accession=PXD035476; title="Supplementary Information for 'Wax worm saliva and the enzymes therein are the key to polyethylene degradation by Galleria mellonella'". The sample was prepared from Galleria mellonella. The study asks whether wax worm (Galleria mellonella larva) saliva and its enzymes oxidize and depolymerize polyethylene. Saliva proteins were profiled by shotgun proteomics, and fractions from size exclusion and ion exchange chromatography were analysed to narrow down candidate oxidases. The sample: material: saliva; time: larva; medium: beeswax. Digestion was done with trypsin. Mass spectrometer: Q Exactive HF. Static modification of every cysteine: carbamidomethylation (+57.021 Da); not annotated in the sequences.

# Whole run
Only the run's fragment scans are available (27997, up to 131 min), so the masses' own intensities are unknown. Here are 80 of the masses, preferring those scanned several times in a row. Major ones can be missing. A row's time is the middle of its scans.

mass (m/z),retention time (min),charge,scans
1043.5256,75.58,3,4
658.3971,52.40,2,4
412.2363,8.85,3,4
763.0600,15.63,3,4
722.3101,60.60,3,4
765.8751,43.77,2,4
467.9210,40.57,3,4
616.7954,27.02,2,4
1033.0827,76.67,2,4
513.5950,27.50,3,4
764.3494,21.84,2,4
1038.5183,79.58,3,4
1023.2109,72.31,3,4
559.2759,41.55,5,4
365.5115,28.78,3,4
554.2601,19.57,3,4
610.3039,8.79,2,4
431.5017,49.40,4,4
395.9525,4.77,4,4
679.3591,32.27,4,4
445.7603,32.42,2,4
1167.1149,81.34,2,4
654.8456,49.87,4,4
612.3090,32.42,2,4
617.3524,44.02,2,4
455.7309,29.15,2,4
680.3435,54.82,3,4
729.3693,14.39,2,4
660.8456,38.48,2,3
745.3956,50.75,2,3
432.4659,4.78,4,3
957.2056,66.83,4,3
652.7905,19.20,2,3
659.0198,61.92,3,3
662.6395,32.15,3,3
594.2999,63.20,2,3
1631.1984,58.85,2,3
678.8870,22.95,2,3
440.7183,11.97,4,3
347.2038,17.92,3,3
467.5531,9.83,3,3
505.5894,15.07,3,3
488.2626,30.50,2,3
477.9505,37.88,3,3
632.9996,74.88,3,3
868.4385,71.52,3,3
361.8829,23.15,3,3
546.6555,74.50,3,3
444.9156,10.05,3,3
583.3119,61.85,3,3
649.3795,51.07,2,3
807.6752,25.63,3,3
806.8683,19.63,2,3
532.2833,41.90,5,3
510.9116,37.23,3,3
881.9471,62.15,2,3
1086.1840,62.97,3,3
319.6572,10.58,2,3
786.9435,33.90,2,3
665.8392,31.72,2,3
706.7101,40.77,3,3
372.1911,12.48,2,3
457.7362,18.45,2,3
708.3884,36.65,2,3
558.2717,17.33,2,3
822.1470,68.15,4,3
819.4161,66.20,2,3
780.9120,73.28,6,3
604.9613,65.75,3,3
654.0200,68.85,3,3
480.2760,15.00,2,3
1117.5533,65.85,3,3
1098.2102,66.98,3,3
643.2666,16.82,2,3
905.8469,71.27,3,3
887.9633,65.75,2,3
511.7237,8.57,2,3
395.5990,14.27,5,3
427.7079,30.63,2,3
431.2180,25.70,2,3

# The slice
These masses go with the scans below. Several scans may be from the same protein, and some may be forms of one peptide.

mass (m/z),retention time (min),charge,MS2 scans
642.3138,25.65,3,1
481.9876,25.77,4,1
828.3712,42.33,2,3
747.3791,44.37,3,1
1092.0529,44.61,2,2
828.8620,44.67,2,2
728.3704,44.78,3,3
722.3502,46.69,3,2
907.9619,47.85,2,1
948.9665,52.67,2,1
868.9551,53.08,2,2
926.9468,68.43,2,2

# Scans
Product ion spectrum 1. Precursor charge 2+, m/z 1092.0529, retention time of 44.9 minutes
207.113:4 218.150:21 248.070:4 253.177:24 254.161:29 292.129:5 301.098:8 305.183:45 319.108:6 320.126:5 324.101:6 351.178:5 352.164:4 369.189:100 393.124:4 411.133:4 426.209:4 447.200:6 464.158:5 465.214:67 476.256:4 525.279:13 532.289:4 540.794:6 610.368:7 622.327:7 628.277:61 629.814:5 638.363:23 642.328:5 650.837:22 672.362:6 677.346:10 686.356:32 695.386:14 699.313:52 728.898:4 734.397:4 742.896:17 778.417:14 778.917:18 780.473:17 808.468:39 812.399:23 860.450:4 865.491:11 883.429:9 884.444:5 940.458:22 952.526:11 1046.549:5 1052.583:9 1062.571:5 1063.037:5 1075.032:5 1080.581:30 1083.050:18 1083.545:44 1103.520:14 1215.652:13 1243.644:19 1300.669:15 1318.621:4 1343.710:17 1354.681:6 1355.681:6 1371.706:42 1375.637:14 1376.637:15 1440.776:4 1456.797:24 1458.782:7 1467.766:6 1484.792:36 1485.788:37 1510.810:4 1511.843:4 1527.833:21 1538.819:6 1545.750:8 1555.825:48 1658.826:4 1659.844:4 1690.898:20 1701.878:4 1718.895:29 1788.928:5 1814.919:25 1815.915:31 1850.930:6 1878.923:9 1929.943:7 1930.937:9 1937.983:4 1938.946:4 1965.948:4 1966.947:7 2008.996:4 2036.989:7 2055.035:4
Labelled peaks: y2 (218.15) | y3 (305.18) | y4 (465.21) | y5 (628.28) | y6 (699.31) | y7 (812.40) | y8 (883.43) | y9 (940.46) | y10 (1103.52) | y12 (1318.62) | y13 (1375.64) | y15 (1545.75) | y16 (1658.83) | y18 (1814.92) | y19 (1929.94) | b2 (254.16) | b3 (369.19) | b4 (426.21) | b5 (525.28) | b6 (638.36) | b7 (695.39) | b8 (808.47) | b9 (865.49) | b10 (952.53) | b11 (1080.58) | b11++ (540.79) | b12 (1243.64) | b12++ (622.33) | b13 (1300.67) | b13++ (650.84) | b14 (1371.71) | b14++ (686.36) | b15 (1484.79) | b15++ (742.90) | b16 (1555.83) | b16++ (778.42) | b17 (1718.90) | b18 (1878.92) | b19 (1965.95) | b20 (2036.99) | y4-H2O (447.20) | y20-H2O (2009.00) | b3-H2O (351.18) | b3-NH3 (352.16) | b11-H2O (1062.57) | b13-NH3++ (642.33) | b14-NH3 (1354.68) | b14-H2O++ (677.35) | b15-NH3 (1467.77) | b17-NH3 (1701.88) | a6 (610.37) | a8 (780.47) | a11 (1052.58) | a12 (1215.65) | a14 (1343.71) | a15 (1456.80) | a16 (1527.83) | a17 (1690.90) | a18 (1850.93) | parent-H2O++ (1083.05) | parent-NH3++ (1083.55) | CS internal (248.07) | QY internal (292.13) | CSA-H2O internal (301.10) | CSA internal (319.11) | YC internal (324.10) | YCS-H2O internal (393.12) | YCS internal (411.13) | b16++ isotope (778.92) | b14-NH3 isotope (1355.68) | y13 isotope (1376.64) | b15 isotope (1485.79) | y18 isotope (1815.92) | y19 isotope (1930.94) | b19 isotope (1966.95)
Top candidate: RPDGVLGIGSQYGALAYCSAK (confident)
From: Apolipophorin isoform X1 (LOC113521068, A0A6J1X726)

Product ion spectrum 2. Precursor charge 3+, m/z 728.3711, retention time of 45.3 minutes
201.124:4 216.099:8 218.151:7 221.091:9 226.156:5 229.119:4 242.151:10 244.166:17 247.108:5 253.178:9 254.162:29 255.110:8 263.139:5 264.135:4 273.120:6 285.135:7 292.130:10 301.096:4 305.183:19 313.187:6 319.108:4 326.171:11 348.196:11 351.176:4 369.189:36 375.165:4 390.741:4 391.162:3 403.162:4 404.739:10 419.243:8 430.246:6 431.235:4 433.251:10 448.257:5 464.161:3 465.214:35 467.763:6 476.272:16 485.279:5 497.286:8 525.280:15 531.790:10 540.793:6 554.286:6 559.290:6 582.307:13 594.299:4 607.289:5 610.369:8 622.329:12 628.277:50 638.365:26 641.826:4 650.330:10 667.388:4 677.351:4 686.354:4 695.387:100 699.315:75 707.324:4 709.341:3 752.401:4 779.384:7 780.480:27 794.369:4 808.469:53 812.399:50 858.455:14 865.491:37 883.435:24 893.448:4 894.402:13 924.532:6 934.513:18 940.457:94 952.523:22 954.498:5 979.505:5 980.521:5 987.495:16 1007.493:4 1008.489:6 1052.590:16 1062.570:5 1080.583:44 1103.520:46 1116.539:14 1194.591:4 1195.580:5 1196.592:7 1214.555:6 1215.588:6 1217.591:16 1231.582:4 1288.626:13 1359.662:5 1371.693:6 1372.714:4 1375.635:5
Same neutral mass as scan 1, at another charge and at about the same time. Shared peaks include scan 1's y4, y5, y6, y7, y8, y9, y10 and y13.
Labelled peaks: y2 (218.15) | y3 (305.18) | y4 (465.21) | y5 (628.28) | y6 (699.32) | y7 (812.40) | y8 (883.44) | y9 (940.46) | y10 (1103.52) | y11 (1231.58) | y13 (1375.64) | b2 (254.16) | b3 (369.19) | b5 (525.28) | b6 (638.37) | b7 (695.39) | b7++ (348.20) | b8 (808.47) | b8++ (404.74) | b9 (865.49) | b9++ (433.25) | b10 (952.52) | b11 (1080.58) | b11++ (540.79) | b12++ (622.33) | b14 (1371.69) | b14++ (686.35) | y2-NH3 (201.12) | y11-NH3 (1214.56) | y11-H2O++ (607.29) | b3-H2O (351.18) | b10-H2O (934.51) | b10-H2O++ (467.76) | b11-H2O (1062.57) | b11-H2O++ (531.79) | b13-H2O++ (641.83) | b14-H2O++ (677.35) | a5 (497.29) | a6 (610.37) | a7 (667.39) | a8 (780.48) | a10 (924.53) | a11 (1052.59) | SQ internal (216.10) | YG internal (221.09) | GAL internal (242.15) | GSQ-H2O internal (255.11) | QY-CO internal (264.14) | GSQ internal (273.12) | QY internal (292.13) | CSA-H2O internal (301.10) | GALA internal (313.19) | CSA internal (319.11)
Top candidate: RPDGVLGIGSQYGALAYCSAK (confident)
From: Apolipophorin isoform X1 (LOC113521068, A0A6J1X726)

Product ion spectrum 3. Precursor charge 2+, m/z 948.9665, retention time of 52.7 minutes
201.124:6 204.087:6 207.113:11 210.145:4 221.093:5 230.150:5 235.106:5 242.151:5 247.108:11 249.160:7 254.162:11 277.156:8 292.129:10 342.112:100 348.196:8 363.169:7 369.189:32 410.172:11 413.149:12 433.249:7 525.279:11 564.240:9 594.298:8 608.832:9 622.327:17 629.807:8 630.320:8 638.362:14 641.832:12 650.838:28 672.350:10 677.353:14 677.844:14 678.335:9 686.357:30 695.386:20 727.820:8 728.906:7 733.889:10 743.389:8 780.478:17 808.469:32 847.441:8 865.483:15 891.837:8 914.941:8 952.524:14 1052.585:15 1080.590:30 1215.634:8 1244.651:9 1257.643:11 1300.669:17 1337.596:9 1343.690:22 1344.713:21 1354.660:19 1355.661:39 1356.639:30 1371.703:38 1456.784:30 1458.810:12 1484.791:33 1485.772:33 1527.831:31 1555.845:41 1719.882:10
Compared with scan 1, the neutral mass is about 286.17 Da lighter. The peaks in common include that scan's b10, b11, b12++, b13, b13++, b14, b14++ and b15. Moved by the same mass: that scan's y5 to 342.11 (y2 here), y6 to 413.15 (y3 here).
Labelled peaks: y2 (342.11) | y3 (413.15) | b2 (254.16) | b3 (369.19) | b5 (525.28) | b6 (638.36) | b7 (695.39) | b8 (808.47) | b9 (865.48) | b9++ (433.25) | b10 (952.52) | b11 (1080.59) | b12++ (622.33) | b13 (1300.67) | b13++ (650.84) | b14 (1371.70) | b14++ (686.36) | b15 (1484.79) | b13-H2O++ (641.83) | b14-H2O++ (677.35) | b14-NH3++ (677.84) | b15-H2O++ (733.89) | a8 (780.48) | a11 (1052.59) | AY-CO internal (207.11) | YG internal (221.09) | AY internal (235.11) | GAL internal (242.15) | QY internal (292.13)
Top candidate: RPDGVLGIGSQYGALAYC (confident)
From: Apolipophorin isoform X1 (LOC113521068, A0A6J1X726)

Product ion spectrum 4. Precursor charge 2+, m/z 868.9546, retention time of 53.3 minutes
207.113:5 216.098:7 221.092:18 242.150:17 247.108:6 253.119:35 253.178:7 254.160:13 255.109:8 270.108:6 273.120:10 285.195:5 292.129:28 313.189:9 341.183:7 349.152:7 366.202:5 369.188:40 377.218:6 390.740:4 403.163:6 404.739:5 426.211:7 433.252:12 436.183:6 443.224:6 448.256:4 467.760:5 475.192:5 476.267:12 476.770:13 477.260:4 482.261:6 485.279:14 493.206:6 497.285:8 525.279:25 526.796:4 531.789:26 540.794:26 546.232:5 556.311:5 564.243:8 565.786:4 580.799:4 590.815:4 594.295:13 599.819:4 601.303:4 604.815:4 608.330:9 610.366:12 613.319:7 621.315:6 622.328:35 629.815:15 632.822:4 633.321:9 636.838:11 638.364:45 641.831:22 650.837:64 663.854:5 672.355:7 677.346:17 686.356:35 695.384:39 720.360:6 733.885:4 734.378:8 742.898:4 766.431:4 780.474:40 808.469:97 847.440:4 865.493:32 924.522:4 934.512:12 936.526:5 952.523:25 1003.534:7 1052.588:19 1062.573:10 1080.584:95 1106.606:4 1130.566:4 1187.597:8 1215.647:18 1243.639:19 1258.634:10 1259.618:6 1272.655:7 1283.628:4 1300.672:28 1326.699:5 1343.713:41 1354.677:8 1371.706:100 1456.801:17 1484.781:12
Against scan 3, this peptide measures about 160.02 Da lighter. Recurring here: that scan's b10, b11, b12++, b13, b13++, b14, b14++ and b15. Moved by the same mass: scan 3's y3 to 253.12 (y2 here).
Labelled peaks: y2 (253.12) | y3 (366.20) | b2 (254.16) | b3 (369.19) | b4 (426.21) | b5 (525.28) | b6 (638.36) | b7 (695.38) | b8 (808.47) | b8++ (404.74) | b9 (865.49) | b9++ (433.25) | b10 (952.52) | b10++ (476.77) | b11 (1080.58) | b11++ (540.79) | b12 (1243.64) | b12++ (622.33) | b13 (1300.67) | b13++ (650.84) | b14 (1371.71) | b14++ (686.36) | b15 (1484.78) | b15++ (742.90) | b10-H2O (934.51) | b10-H2O++ (467.76) | b11-H2O (1062.57) | b11-H2O++ (531.79) | b12-H2O++ (613.32) | b13-H2O++ (641.83) | b14-NH3 (1354.68) | b14-H2O++ (677.35) | b15-NH3++ (734.38) | a5 (497.29) | a6 (610.37) | a8 (780.47) | a10 (924.52) | a11 (1052.59) | a12 (1215.65) | a14 (1343.71) | a15 (1456.80) | SQ internal (216.10) | YG internal (221.09) | GAL internal (242.15) | GSQ-H2O internal (255.11) | PDG internal (270.11) | GSQ internal (273.12) | QY internal (292.13) | GALA internal (313.19) | QYG internal (349.15) | GSQY internal (436.18) | PDGVL internal (482.26)
Top candidate: RPDGVLGIGSQYGALAY (confident)
From: Apolipophorin isoform X1 (LOC113521068, A0A6J1X726)

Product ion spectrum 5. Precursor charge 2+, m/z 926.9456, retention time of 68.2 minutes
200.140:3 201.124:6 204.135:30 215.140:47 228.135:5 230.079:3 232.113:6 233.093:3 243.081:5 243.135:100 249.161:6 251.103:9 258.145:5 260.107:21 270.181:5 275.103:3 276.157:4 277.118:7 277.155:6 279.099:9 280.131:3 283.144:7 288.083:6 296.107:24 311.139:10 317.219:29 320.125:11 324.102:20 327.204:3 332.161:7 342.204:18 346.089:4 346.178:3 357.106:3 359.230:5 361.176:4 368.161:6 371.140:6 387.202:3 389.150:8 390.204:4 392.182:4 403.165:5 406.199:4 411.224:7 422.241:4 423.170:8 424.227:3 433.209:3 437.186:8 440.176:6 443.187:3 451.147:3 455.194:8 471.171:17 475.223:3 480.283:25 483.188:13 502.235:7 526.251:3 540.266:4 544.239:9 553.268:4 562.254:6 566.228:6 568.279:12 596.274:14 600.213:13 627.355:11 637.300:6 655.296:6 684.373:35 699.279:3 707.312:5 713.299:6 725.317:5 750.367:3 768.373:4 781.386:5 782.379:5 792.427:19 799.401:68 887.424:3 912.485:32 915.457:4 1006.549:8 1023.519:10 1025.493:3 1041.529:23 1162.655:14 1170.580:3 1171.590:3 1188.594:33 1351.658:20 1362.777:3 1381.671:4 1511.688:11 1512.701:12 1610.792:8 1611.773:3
Labelled peaks: y2 (204.14) | y3 (317.22) | y4 (480.28) | y5 (627.36) | y6 (684.37) | y7 (799.40) | y8 (912.49) | y9 (1041.53) | y10 (1188.59) | y11 (1351.66) | y12 (1511.69) | b2 (243.14) | b3 (342.20) | b4 (502.24) | y7-NH3 (782.38) | y9-H2O (1023.52) | y10-H2O (1170.58) | a2 (215.14) | VC-CO internal (232.11) | YL-CO internal (249.16) | VC internal (260.11) | FE internal (277.12) | YL internal (277.16) | YF-CO internal (283.14) | CY-CO internal (296.11) | YF internal (311.14) | N[Deamidated]GF internal (320.13) | CY internal (324.10) | GFY internal (368.16) | EVC-H2O internal (371.14) | EVC internal (389.15) | FEI internal (390.20) | VCY internal (423.17) | FYL internal (424.23) | IN[Deamidated]GF internal (433.21) | CYF internal (471.17) | N[Deamidated]GFY internal (483.19) | YFEI internal (553.27) | CYFE internal (600.21) | y10-H2O isotope (1171.59) | y12 isotope (1512.70)
Top candidate: LEVCYFEIN[Deamidated]GFYLGK (confident)
From: Apolipophorin isoform X1 (LOC113521068, A0A6J1X726)

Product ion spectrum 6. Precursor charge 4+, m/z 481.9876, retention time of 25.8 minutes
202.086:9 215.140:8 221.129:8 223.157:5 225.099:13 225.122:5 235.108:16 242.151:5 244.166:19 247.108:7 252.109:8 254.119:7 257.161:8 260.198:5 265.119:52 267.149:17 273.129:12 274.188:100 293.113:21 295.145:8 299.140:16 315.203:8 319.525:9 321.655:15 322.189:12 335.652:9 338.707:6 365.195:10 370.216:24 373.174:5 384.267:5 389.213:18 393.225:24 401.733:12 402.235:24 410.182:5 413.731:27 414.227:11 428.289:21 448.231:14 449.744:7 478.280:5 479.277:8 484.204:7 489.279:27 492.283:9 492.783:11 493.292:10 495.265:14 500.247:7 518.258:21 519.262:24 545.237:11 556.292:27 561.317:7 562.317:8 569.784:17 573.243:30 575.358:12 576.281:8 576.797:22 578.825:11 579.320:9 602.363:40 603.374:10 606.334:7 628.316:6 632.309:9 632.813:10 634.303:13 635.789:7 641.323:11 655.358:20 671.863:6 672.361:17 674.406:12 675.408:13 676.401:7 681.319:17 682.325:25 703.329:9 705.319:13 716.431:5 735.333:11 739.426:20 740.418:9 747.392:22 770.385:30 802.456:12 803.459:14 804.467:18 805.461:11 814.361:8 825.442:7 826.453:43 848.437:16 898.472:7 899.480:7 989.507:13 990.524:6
Labelled peaks: y2 (322.19) | y3 (393.23) | y4 (556.29) | y5 (655.36) | y6 (770.39) | y7 (898.47) | y7++ (449.74) | y10++ (628.32) | b5 (410.18) | b6 (573.24) | b7++ (335.65) | b12++ (635.79) | y9-H2O++ (569.78) | y7 isotope (899.48)
Top candidate: GASHGYPVEEKDVYAFR (fairly confident)
From: Apolipophorin isoform X1 (LOC113521068, A0A6J1X726)

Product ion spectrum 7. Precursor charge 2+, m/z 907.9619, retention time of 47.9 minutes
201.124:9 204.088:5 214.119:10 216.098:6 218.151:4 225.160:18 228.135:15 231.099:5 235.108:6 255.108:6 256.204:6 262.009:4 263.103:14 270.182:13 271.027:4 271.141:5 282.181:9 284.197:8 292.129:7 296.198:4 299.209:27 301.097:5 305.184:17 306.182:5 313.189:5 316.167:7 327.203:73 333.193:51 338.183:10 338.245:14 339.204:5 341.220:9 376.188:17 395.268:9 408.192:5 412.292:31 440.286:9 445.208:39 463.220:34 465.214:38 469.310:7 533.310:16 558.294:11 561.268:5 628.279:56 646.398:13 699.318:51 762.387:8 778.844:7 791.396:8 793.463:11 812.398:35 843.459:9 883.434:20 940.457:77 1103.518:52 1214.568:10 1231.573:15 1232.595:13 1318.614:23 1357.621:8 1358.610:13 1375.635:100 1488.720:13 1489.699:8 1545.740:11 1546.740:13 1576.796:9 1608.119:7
Compared with scan 1, this peptide measures about 368.18 Da lighter. The peaks in common include that scan's y6, y7, y8, y9, y10, y12, y13 and y15. Shifted by that mass: scan 1's b6 to 270.18 (b3 here), b7 to 327.20 (b4 here), b8 to 440.29 (b5 here).
Labelled peaks: y2 (218.15) | y3 (305.18) | y4 (465.21) | y5 (628.28) | y6 (699.32) | y7 (812.40) | y8 (883.43) | y9 (940.46) | y10 (1103.52) | y11 (1231.57) | y12 (1318.61) | y13 (1375.64) | y14 (1488.72) | y15 (1545.74) | b3 (270.18) | b4 (327.20) | b5 (440.29) | y2-NH3 (201.12) | y13-H2O (1357.62) | y13-NH3 (1358.61) | a4 (299.21) | a5 (412.29) | SQ internal (216.10) | GIG internal (228.14) | AY internal (235.11) | LGI internal (284.20) | QY internal (292.13) | GALA internal (313.19) | LGIG internal (341.22) | y15 isotope (1546.74)
Top candidate: GVLGIGSQYGALAYCSAK (confident)
From: Apolipophorin isoform X1 (LOC113521068, A0A6J1X726)

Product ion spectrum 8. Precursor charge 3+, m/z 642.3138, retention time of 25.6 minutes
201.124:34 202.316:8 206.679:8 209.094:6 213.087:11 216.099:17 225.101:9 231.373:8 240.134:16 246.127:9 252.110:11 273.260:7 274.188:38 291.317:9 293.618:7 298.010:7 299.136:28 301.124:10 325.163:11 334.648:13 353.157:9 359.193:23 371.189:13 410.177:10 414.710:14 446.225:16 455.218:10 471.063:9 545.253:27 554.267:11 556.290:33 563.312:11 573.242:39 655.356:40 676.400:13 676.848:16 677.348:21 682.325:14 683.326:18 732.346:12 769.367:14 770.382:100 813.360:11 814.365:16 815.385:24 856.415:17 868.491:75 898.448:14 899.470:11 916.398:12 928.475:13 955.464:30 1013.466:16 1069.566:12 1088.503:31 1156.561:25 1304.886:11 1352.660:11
The same neutral mass as scan 6, at another charge and at about the same time. The peaks in common include scan 6's b5, b6, y4, y5 and y6.
Labelled peaks: y4 (556.29) | y5 (655.36) | y6 (770.38) | y9 (1156.56) | y11++ (676.85) | b3 (216.10) | b4 (353.16) | b5 (410.18) | b6 (573.24) | b8 (769.37) | a4 (325.16) | y11++ isotope (677.35)
Top candidate: GASHGYPVEEKDVYAFR (confident)
From: Apolipophorin isoform X1 (LOC113521068, A0A6J1X726)

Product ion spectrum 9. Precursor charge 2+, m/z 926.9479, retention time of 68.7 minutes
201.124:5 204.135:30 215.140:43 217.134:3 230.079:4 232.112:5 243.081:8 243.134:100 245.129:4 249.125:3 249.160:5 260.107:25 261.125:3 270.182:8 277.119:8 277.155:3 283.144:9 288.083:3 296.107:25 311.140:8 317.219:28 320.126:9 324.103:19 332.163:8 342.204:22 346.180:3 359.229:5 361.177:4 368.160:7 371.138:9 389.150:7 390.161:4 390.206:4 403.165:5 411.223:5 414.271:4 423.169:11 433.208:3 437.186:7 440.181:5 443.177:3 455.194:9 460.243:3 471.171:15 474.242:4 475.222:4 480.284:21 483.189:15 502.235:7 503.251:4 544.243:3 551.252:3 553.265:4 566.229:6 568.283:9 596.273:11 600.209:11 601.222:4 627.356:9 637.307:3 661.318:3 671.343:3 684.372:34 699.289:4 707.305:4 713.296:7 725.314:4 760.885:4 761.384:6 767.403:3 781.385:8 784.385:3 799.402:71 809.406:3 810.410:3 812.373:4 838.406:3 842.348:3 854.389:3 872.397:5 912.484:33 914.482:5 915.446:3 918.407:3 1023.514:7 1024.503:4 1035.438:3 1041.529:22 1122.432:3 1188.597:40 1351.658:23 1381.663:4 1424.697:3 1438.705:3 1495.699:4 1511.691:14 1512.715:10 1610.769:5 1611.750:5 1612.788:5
The same precursor as scan 5. Shared peaks include scan 5's y5, y6, y7, y8, y9, y10, y11 and y12.
Labelled peaks: y2 (204.14) | y3 (317.22) | y4 (480.28) | y5 (627.36) | y6 (684.37) | y7 (799.40) | y8 (912.48) | y9 (1041.53) | y10 (1188.60) | y11 (1351.66) | y12 (1511.69) | y13 (1610.77) | b2 (243.13) | b3 (342.20) | b4 (502.24) | b6 (812.37) | y9-H2O (1023.51) | y9-NH3 (1024.50) | a2 (215.14) | a4 (474.24) | VC-CO internal (232.11) | FE-CO internal (249.13) | YL-CO internal (249.16) | VC internal (260.11) | FE internal (277.12) | YL internal (277.16) | YF-CO internal (283.14) | CY-CO internal (296.11) | YF internal (311.14) | N[Deamidated]GF internal (320.13) | CY internal (324.10) | GFY internal (368.16) | EVC-H2O internal (371.14) | EVC internal (389.15) | FEI internal (390.21) | VCY internal (423.17) | IN[Deamidated]GF internal (433.21) | YFE internal (440.18) | CYF internal (471.17) | N[Deamidated]GFY internal (483.19) | YFEI internal (553.27)
Top candidate: LEVCYFEIN[Deamidated]GFYLGK (confident)
From: Apolipophorin isoform X1 (LOC113521068, A0A6J1X726)

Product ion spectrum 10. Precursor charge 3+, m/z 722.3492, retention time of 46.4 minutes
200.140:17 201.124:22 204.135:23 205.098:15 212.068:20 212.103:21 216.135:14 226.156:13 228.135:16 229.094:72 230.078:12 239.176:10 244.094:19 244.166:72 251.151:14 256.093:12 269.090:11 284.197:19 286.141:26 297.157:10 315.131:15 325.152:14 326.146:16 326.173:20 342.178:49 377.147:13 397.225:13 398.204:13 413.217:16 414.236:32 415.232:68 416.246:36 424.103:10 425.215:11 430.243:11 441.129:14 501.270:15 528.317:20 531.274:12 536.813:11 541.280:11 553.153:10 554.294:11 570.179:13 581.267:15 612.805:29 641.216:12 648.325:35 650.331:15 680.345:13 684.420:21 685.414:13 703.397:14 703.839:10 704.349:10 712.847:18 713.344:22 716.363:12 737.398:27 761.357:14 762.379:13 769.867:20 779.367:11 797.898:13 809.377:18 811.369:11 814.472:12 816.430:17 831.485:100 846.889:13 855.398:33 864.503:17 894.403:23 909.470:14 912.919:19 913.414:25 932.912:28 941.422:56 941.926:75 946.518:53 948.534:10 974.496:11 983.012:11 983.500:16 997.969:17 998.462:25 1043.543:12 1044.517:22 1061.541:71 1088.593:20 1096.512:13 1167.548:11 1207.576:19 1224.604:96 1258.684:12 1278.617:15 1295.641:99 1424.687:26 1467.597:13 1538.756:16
Labelled peaks: y2 (204.14) | y4 (415.23) | y5 (528.32) | y6 (684.42) | y7 (831.49) | y7++ (416.25) | y8 (946.52) | y9 (1061.54) | y9++ (531.27) | y10 (1224.60) | y10++ (612.81) | y11 (1295.64) | y11++ (648.33) | y12 (1424.69) | y12++ (712.85) | y13++ (769.87) | y15++ (855.40) | y16++ (912.92) | y18++ (997.97) | b3 (284.20) | y4-NH3 (398.20) | y9-NH3 (1044.52) | y10-NH3 (1207.58) | y11-NH3 (1278.62) | y12-H2O++ (703.84) | y13-NH3++ (761.36) | y15-NH3++ (846.89) | y17-NH3++ (932.91) | PN internal (212.10) | NN internal (229.09) | GDG internal (230.08) | NE internal (244.09) | LGD internal (286.14) | NEA internal (315.13) | y12++ isotope (713.34) | y16++ isotope (913.41) | y18++ isotope (998.46)
Top candidate: GLLGDGNNEAYDDFRLPNGK (confident)
From: Apolipophorin isoform X1 (LOC113521068, A0A6J1X726)

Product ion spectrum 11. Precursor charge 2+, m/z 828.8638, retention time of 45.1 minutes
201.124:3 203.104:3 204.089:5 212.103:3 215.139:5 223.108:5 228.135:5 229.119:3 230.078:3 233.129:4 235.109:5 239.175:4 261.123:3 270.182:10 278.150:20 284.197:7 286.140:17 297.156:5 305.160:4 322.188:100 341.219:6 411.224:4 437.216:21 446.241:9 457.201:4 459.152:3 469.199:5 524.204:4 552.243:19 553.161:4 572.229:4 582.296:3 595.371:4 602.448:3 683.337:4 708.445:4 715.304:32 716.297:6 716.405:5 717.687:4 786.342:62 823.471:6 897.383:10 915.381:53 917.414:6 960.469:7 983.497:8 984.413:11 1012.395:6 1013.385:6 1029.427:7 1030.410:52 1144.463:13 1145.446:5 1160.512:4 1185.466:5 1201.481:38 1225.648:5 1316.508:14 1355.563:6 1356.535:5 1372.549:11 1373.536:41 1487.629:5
Labelled peaks: y2 (322.19) | y3 (437.22) | y4 (552.24) | y5 (715.30) | y6 (786.34) | y7 (915.38) | y8 (1030.41) | y9 (1144.46) | y10 (1201.48) | y11 (1316.51) | y12 (1373.54) | b3 (284.20) | b4 (341.22) | y2-NH3 (305.16) | y7-H2O (897.38) | y8-H2O (1012.40) | y8-NH3 (1013.39) | NN[Deamidated] internal (230.08) | AY internal (235.11) | LGD internal (286.14)
Top candidate: GLLGDGNN[Deamidated]EAYDDFR (fairly confident) or GLLGDGN[Deamidated]NEAYDDFR (doubtful)
From: Apolipophorin isoform X1 (LOC113521068, A0A6J1X726)

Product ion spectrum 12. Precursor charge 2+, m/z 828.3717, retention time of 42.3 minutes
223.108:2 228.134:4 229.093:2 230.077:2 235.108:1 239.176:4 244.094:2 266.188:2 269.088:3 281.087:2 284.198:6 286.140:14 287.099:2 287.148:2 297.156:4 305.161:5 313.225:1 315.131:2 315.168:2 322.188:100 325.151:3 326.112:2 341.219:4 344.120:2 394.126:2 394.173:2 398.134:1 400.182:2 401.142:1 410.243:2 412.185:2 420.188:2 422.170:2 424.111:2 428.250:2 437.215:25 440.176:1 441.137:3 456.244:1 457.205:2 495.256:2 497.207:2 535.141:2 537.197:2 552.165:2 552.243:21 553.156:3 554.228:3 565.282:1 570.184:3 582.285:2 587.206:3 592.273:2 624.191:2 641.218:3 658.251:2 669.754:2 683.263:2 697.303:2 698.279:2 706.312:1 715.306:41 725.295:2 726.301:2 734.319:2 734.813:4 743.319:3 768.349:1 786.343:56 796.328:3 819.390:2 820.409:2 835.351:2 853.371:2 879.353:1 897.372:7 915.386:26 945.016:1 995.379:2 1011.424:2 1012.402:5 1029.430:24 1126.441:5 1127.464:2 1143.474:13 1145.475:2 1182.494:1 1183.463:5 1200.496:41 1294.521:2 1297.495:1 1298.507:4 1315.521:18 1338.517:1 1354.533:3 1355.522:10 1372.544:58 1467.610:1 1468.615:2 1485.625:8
Relative to scan 11, this peptide measures about 0.98 Da lighter. The peaks in common include scan 11's b3, b4, y2, y3, y4, y5, y6 and y7. Shifted by that mass: that scan's y8 to 1029.43, y9 to 1143.47, y10 to 1200.50, y11 to 1315.52, y12 to 1372.54.
Labelled peaks: y2 (322.19) | y3 (437.22) | y4 (552.24) | y5 (715.31) | y6 (786.34) | y7 (915.39) | y8 (1029.43) | y9 (1143.47) | y10 (1200.50) | y11 (1315.52) | y12 (1372.54) | y13 (1485.63) | y13++ (743.32) | b3 (284.20) | b4 (341.22) | b5 (456.24) | y2-NH3 (305.16) | y3-NH3 (420.19) | y5-NH3 (698.28) | y7-H2O (897.37) | y8-H2O (1011.42) | y8-NH3 (1012.40) | y9-NH3 (1126.44) | y10-H2O (1182.49) | y10-NH3 (1183.46) | y11-NH3 (1298.51) | y12-H2O (1354.53) | y12-NH3 (1355.52) | y13-H2O (1467.61) | y13-H2O++ (734.32) | b3-H2O (266.19) | b6-H2O (495.26) | b9-NH3 (853.37) | a4 (313.23) | a5 (428.25) | NN internal (229.09) | GDG internal (230.08) | AY internal (235.11) | NE internal (244.09) | LGD internal (286.14) | DGN internal (287.10) | NEA internal (315.13) | GDGN internal (344.12) | YDD internal (394.13) | DGNN internal (401.14) | y13-H2O isotope (1468.62)
Top candidate: GLLGDGNNEAYDDFR (confident)
From: Apolipophorin isoform X1 (LOC113521068, A0A6J1X726)

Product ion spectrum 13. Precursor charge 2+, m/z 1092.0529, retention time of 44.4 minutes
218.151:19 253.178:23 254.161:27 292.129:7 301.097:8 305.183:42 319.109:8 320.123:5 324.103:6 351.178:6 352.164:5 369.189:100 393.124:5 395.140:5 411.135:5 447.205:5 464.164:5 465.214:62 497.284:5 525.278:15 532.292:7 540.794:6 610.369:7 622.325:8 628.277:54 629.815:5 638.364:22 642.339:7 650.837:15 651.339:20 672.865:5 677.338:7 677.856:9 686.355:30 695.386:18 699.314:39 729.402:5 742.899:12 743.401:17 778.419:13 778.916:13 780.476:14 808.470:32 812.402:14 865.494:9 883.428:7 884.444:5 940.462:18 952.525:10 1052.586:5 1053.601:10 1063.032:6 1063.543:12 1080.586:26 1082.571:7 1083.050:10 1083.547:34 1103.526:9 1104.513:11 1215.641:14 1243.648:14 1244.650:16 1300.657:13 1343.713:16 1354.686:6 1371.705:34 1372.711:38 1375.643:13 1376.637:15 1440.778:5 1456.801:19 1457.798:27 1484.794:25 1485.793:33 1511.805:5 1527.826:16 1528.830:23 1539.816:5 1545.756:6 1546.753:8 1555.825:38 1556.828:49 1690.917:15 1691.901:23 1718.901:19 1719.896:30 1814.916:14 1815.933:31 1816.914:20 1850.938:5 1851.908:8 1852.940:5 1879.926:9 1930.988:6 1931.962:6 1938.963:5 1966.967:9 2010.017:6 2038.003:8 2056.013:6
The same precursor as scan 1. The peaks in common include that scan's y6, y7, y8, y9, y10, y13, y15 and y18.
Labelled peaks: y2 (218.15) | y3 (305.18) | y4 (465.21) | y5 (628.28) | y6 (699.31) | y7 (812.40) | y8 (883.43) | y9 (940.46) | y10 (1103.53) | y13 (1375.64) | y15 (1545.76) | y18 (1814.92) | b2 (254.16) | b3 (369.19) | b5 (525.28) | b6 (638.36) | b7 (695.39) | b8 (808.47) | b9 (865.49) | b10 (952.53) | b11 (1080.59) | b11++ (540.79) | b12 (1243.65) | b12++ (622.33) | b13 (1300.66) | b13++ (650.84) | b14 (1371.71) | b14++ (686.36) | b15 (1484.79) | b15++ (742.90) | b16 (1555.83) | b16++ (778.42) | b17 (1718.90) | y4-H2O (447.21) | b3-H2O (351.18) | b3-NH3 (352.16) | b11-NH3 (1063.54) | b14-NH3 (1354.69) | a5 (497.28) | a6 (610.37) | a8 (780.48) | a11 (1052.59) | a14 (1343.71) | a15 (1456.80) | a16 (1527.83) | parent-H2O++ (1083.05) | parent-NH3++ (1083.55) | QY internal (292.13) | CSA-H2O internal (301.10) | CSA internal (319.11) | YC internal (324.10) | YCS-H2O internal (393.12) | AYC internal (395.14) | YCS internal (411.14) | b13++ isotope (651.34) | b15++ isotope (743.40) | b16++ isotope (778.92) | b12 isotope (1244.65) | b14 isotope (1372.71) | y13 isotope (1376.64) | a15 isotope (1457.80) | b15 isotope (1485.79) | a16 isotope (1528.83) | y15 isotope (1546.75) | b16 isotope (1556.83) | b17 isotope (1719.90)
Top candidate: RPDGVLGIGSQYGALAYCSAK (confident)
From: Apolipophorin isoform X1 (LOC113521068, A0A6J1X726)

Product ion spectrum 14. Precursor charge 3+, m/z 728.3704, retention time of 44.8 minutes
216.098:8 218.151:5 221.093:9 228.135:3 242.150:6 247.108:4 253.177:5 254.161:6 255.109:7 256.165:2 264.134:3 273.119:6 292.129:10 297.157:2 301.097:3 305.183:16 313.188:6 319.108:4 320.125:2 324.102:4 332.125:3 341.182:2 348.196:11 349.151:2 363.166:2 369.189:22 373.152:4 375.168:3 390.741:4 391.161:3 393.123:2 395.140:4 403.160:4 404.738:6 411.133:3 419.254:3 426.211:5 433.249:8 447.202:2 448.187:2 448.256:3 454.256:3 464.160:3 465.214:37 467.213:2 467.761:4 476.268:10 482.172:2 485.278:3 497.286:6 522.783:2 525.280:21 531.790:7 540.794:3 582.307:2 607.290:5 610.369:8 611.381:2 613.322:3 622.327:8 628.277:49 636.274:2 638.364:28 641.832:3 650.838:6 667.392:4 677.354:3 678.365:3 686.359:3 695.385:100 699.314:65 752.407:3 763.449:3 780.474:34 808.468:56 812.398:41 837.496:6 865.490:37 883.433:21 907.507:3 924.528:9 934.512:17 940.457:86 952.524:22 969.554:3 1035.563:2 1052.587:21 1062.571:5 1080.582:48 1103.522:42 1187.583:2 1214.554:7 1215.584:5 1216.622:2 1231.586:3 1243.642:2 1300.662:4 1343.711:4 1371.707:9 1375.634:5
The same neutral mass as scan 1, in a different charge state and at about the same time. Recurring here: that scan's y4, y5, y6, y7, y8, y9, y10 and y13.
Labelled peaks: y2 (218.15) | y3 (305.18) | y4 (465.21) | y5 (628.28) | y6 (699.31) | y7 (812.40) | y8 (883.43) | y9 (940.46) | y10 (1103.52) | y11 (1231.59) | y13 (1375.63) | b2 (254.16) | b3 (369.19) | b4 (426.21) | b5 (525.28) | b6 (638.36) | b7 (695.39) | b7++ (348.20) | b8 (808.47) | b8++ (404.74) | b9 (865.49) | b9++ (433.25) | b10 (952.52) | b11 (1080.58) | b11++ (540.79) | b12 (1243.64) | b12++ (622.33) | b13 (1300.66) | b13++ (650.84) | b14 (1371.71) | b14++ (686.36) | y4-H2O (447.20) | y4-NH3 (448.19) | y11-NH3 (1214.55) | y11-H2O++ (607.29) | b10-H2O (934.51) | b10-H2O++ (467.76) | b11-H2O (1062.57) | b11-H2O++ (531.79) | b12-H2O++ (613.32) | b13-H2O++ (641.83) | b14-H2O++ (677.35) | a5 (497.29) | a6 (610.37) | a7 (667.39) | a8 (780.47) | a9 (837.50) | a10 (924.53) | a11 (1052.59) | a14 (1343.71) | SQ internal (216.10) | YG internal (221.09) | GIG internal (228.14) | GAL internal (242.15) | GSQ-H2O internal (255.11) | ALA internal (256.17) | QY-CO internal (264.13) | GSQ internal (273.12) | QY internal (292.13) | CSA-H2O internal (301.10) | GALA internal (313.19) | CSA internal (319.11) | YC internal (324.10) | QYG internal (349.15) | YCS-H2O internal (393.12) | AYC internal (395.14) | YCS internal (411.13) | AYCS internal (482.17)
Top candidate: RPDGVLGIGSQYGALAYCSAK (confident)
From: Apolipophorin isoform X1 (LOC113521068, A0A6J1X726)

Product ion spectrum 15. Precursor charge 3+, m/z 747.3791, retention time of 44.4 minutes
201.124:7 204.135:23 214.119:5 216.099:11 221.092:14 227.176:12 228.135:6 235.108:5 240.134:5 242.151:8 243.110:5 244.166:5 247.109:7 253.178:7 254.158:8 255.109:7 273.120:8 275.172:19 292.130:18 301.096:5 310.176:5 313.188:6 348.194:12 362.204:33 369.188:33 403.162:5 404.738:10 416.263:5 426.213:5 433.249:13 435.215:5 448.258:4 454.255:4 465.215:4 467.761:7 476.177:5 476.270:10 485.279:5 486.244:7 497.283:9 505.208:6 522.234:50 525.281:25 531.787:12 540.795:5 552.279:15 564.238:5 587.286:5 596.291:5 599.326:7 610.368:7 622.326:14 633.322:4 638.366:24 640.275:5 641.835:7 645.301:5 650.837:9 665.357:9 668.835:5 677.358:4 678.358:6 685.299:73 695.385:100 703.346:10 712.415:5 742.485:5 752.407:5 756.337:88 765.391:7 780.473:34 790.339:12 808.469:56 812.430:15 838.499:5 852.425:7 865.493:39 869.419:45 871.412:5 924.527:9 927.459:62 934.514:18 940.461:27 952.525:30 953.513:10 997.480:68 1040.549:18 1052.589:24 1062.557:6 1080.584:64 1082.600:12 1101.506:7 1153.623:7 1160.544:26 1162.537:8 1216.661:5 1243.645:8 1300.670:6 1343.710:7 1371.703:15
Labelled peaks: none
Top candidate: unidentified

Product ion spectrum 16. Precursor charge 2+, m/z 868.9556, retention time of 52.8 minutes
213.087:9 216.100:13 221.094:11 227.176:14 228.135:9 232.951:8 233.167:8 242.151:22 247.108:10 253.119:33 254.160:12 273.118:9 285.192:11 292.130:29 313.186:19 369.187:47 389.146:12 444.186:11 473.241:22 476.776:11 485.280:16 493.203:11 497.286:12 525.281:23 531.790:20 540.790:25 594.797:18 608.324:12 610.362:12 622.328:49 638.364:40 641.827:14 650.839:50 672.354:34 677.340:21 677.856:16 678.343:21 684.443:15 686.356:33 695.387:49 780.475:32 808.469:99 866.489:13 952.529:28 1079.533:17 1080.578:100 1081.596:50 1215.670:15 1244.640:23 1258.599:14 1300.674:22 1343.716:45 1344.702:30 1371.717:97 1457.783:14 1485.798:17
The same precursor as scan 4. Recurring here: that scan's b11, b11++, b12++, b13, b13++, b14, b14++ and y2.
Labelled peaks: y2 (253.12) | b2 (254.16) | b3 (369.19) | b5 (525.28) | b6 (638.36) | b7 (695.39) | b8 (808.47) | b10 (952.53) | b11 (1080.58) | b11++ (540.79) | b12++ (622.33) | b13 (1300.67) | b13++ (650.84) | b14 (1371.72) | b14++ (686.36) | b11-H2O++ (531.79) | b13-H2O++ (641.83) | a5 (497.29) | a8 (780.48) | a14 (1343.72) | PD internal (213.09) | SQ internal (216.10) | YG internal (221.09) | GIG internal (228.14) | GAL internal (242.15) | GSQ internal (273.12) | QY internal (292.13) | GALA internal (313.19)
Top candidate: RPDGVLGIGSQYGALAY (confident)
From: Apolipophorin isoform X1 (LOC113521068, A0A6J1X726)

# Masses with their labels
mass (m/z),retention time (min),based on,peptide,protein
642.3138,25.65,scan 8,GASHGYPVEEKDVYAFR,Apolipophorin isoform X1 (A0A6J1X726)
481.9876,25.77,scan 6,GASHGYPVEEKDVYAFR,Apolipophorin isoform X1 (A0A6J1X726)
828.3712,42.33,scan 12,GLLGDGNNEAYDDFR,Apolipophorin isoform X1 (A0A6J1X726)
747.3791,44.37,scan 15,unknown,-
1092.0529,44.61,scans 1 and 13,RPDGVLGIGSQYGALAYCSAK,Apolipophorin isoform X1 (A0A6J1X726)
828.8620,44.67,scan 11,GLLGDGNN[Deamidated]EAYDDFR (site uncertain),Apolipophorin isoform X1 (A0A6J1X726)
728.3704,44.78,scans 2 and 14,RPDGVLGIGSQYGALAYCSAK,Apolipophorin isoform X1 (A0A6J1X726)
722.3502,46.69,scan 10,GLLGDGNNEAYDDFRLPNGK,Apolipophorin isoform X1 (A0A6J1X726)
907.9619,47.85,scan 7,GVLGIGSQYGALAYCSAK,Apolipophorin isoform X1 (A0A6J1X726)
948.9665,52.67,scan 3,RPDGVLGIGSQYGALAYC,Apolipophorin isoform X1 (A0A6J1X726)
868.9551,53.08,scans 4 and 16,RPDGVLGIGSQYGALAY,Apolipophorin isoform X1 (A0A6J1X726)
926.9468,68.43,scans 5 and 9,LEVCYFEIN[Deamidated]GFYLGK,Apolipophorin isoform X1 (A0A6J1X726)

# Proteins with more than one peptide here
- Scans 1, 2, 3, 4, 5, 6, 7, 8, 9, 10, 11, 12, 13, 14 and 16: 8 peptides of Apolipophorin isoform X1 (LOC113521068, A0A6J1X726). These scans cover residues 2811-2863 and 2866-2885 of its 3305 residues.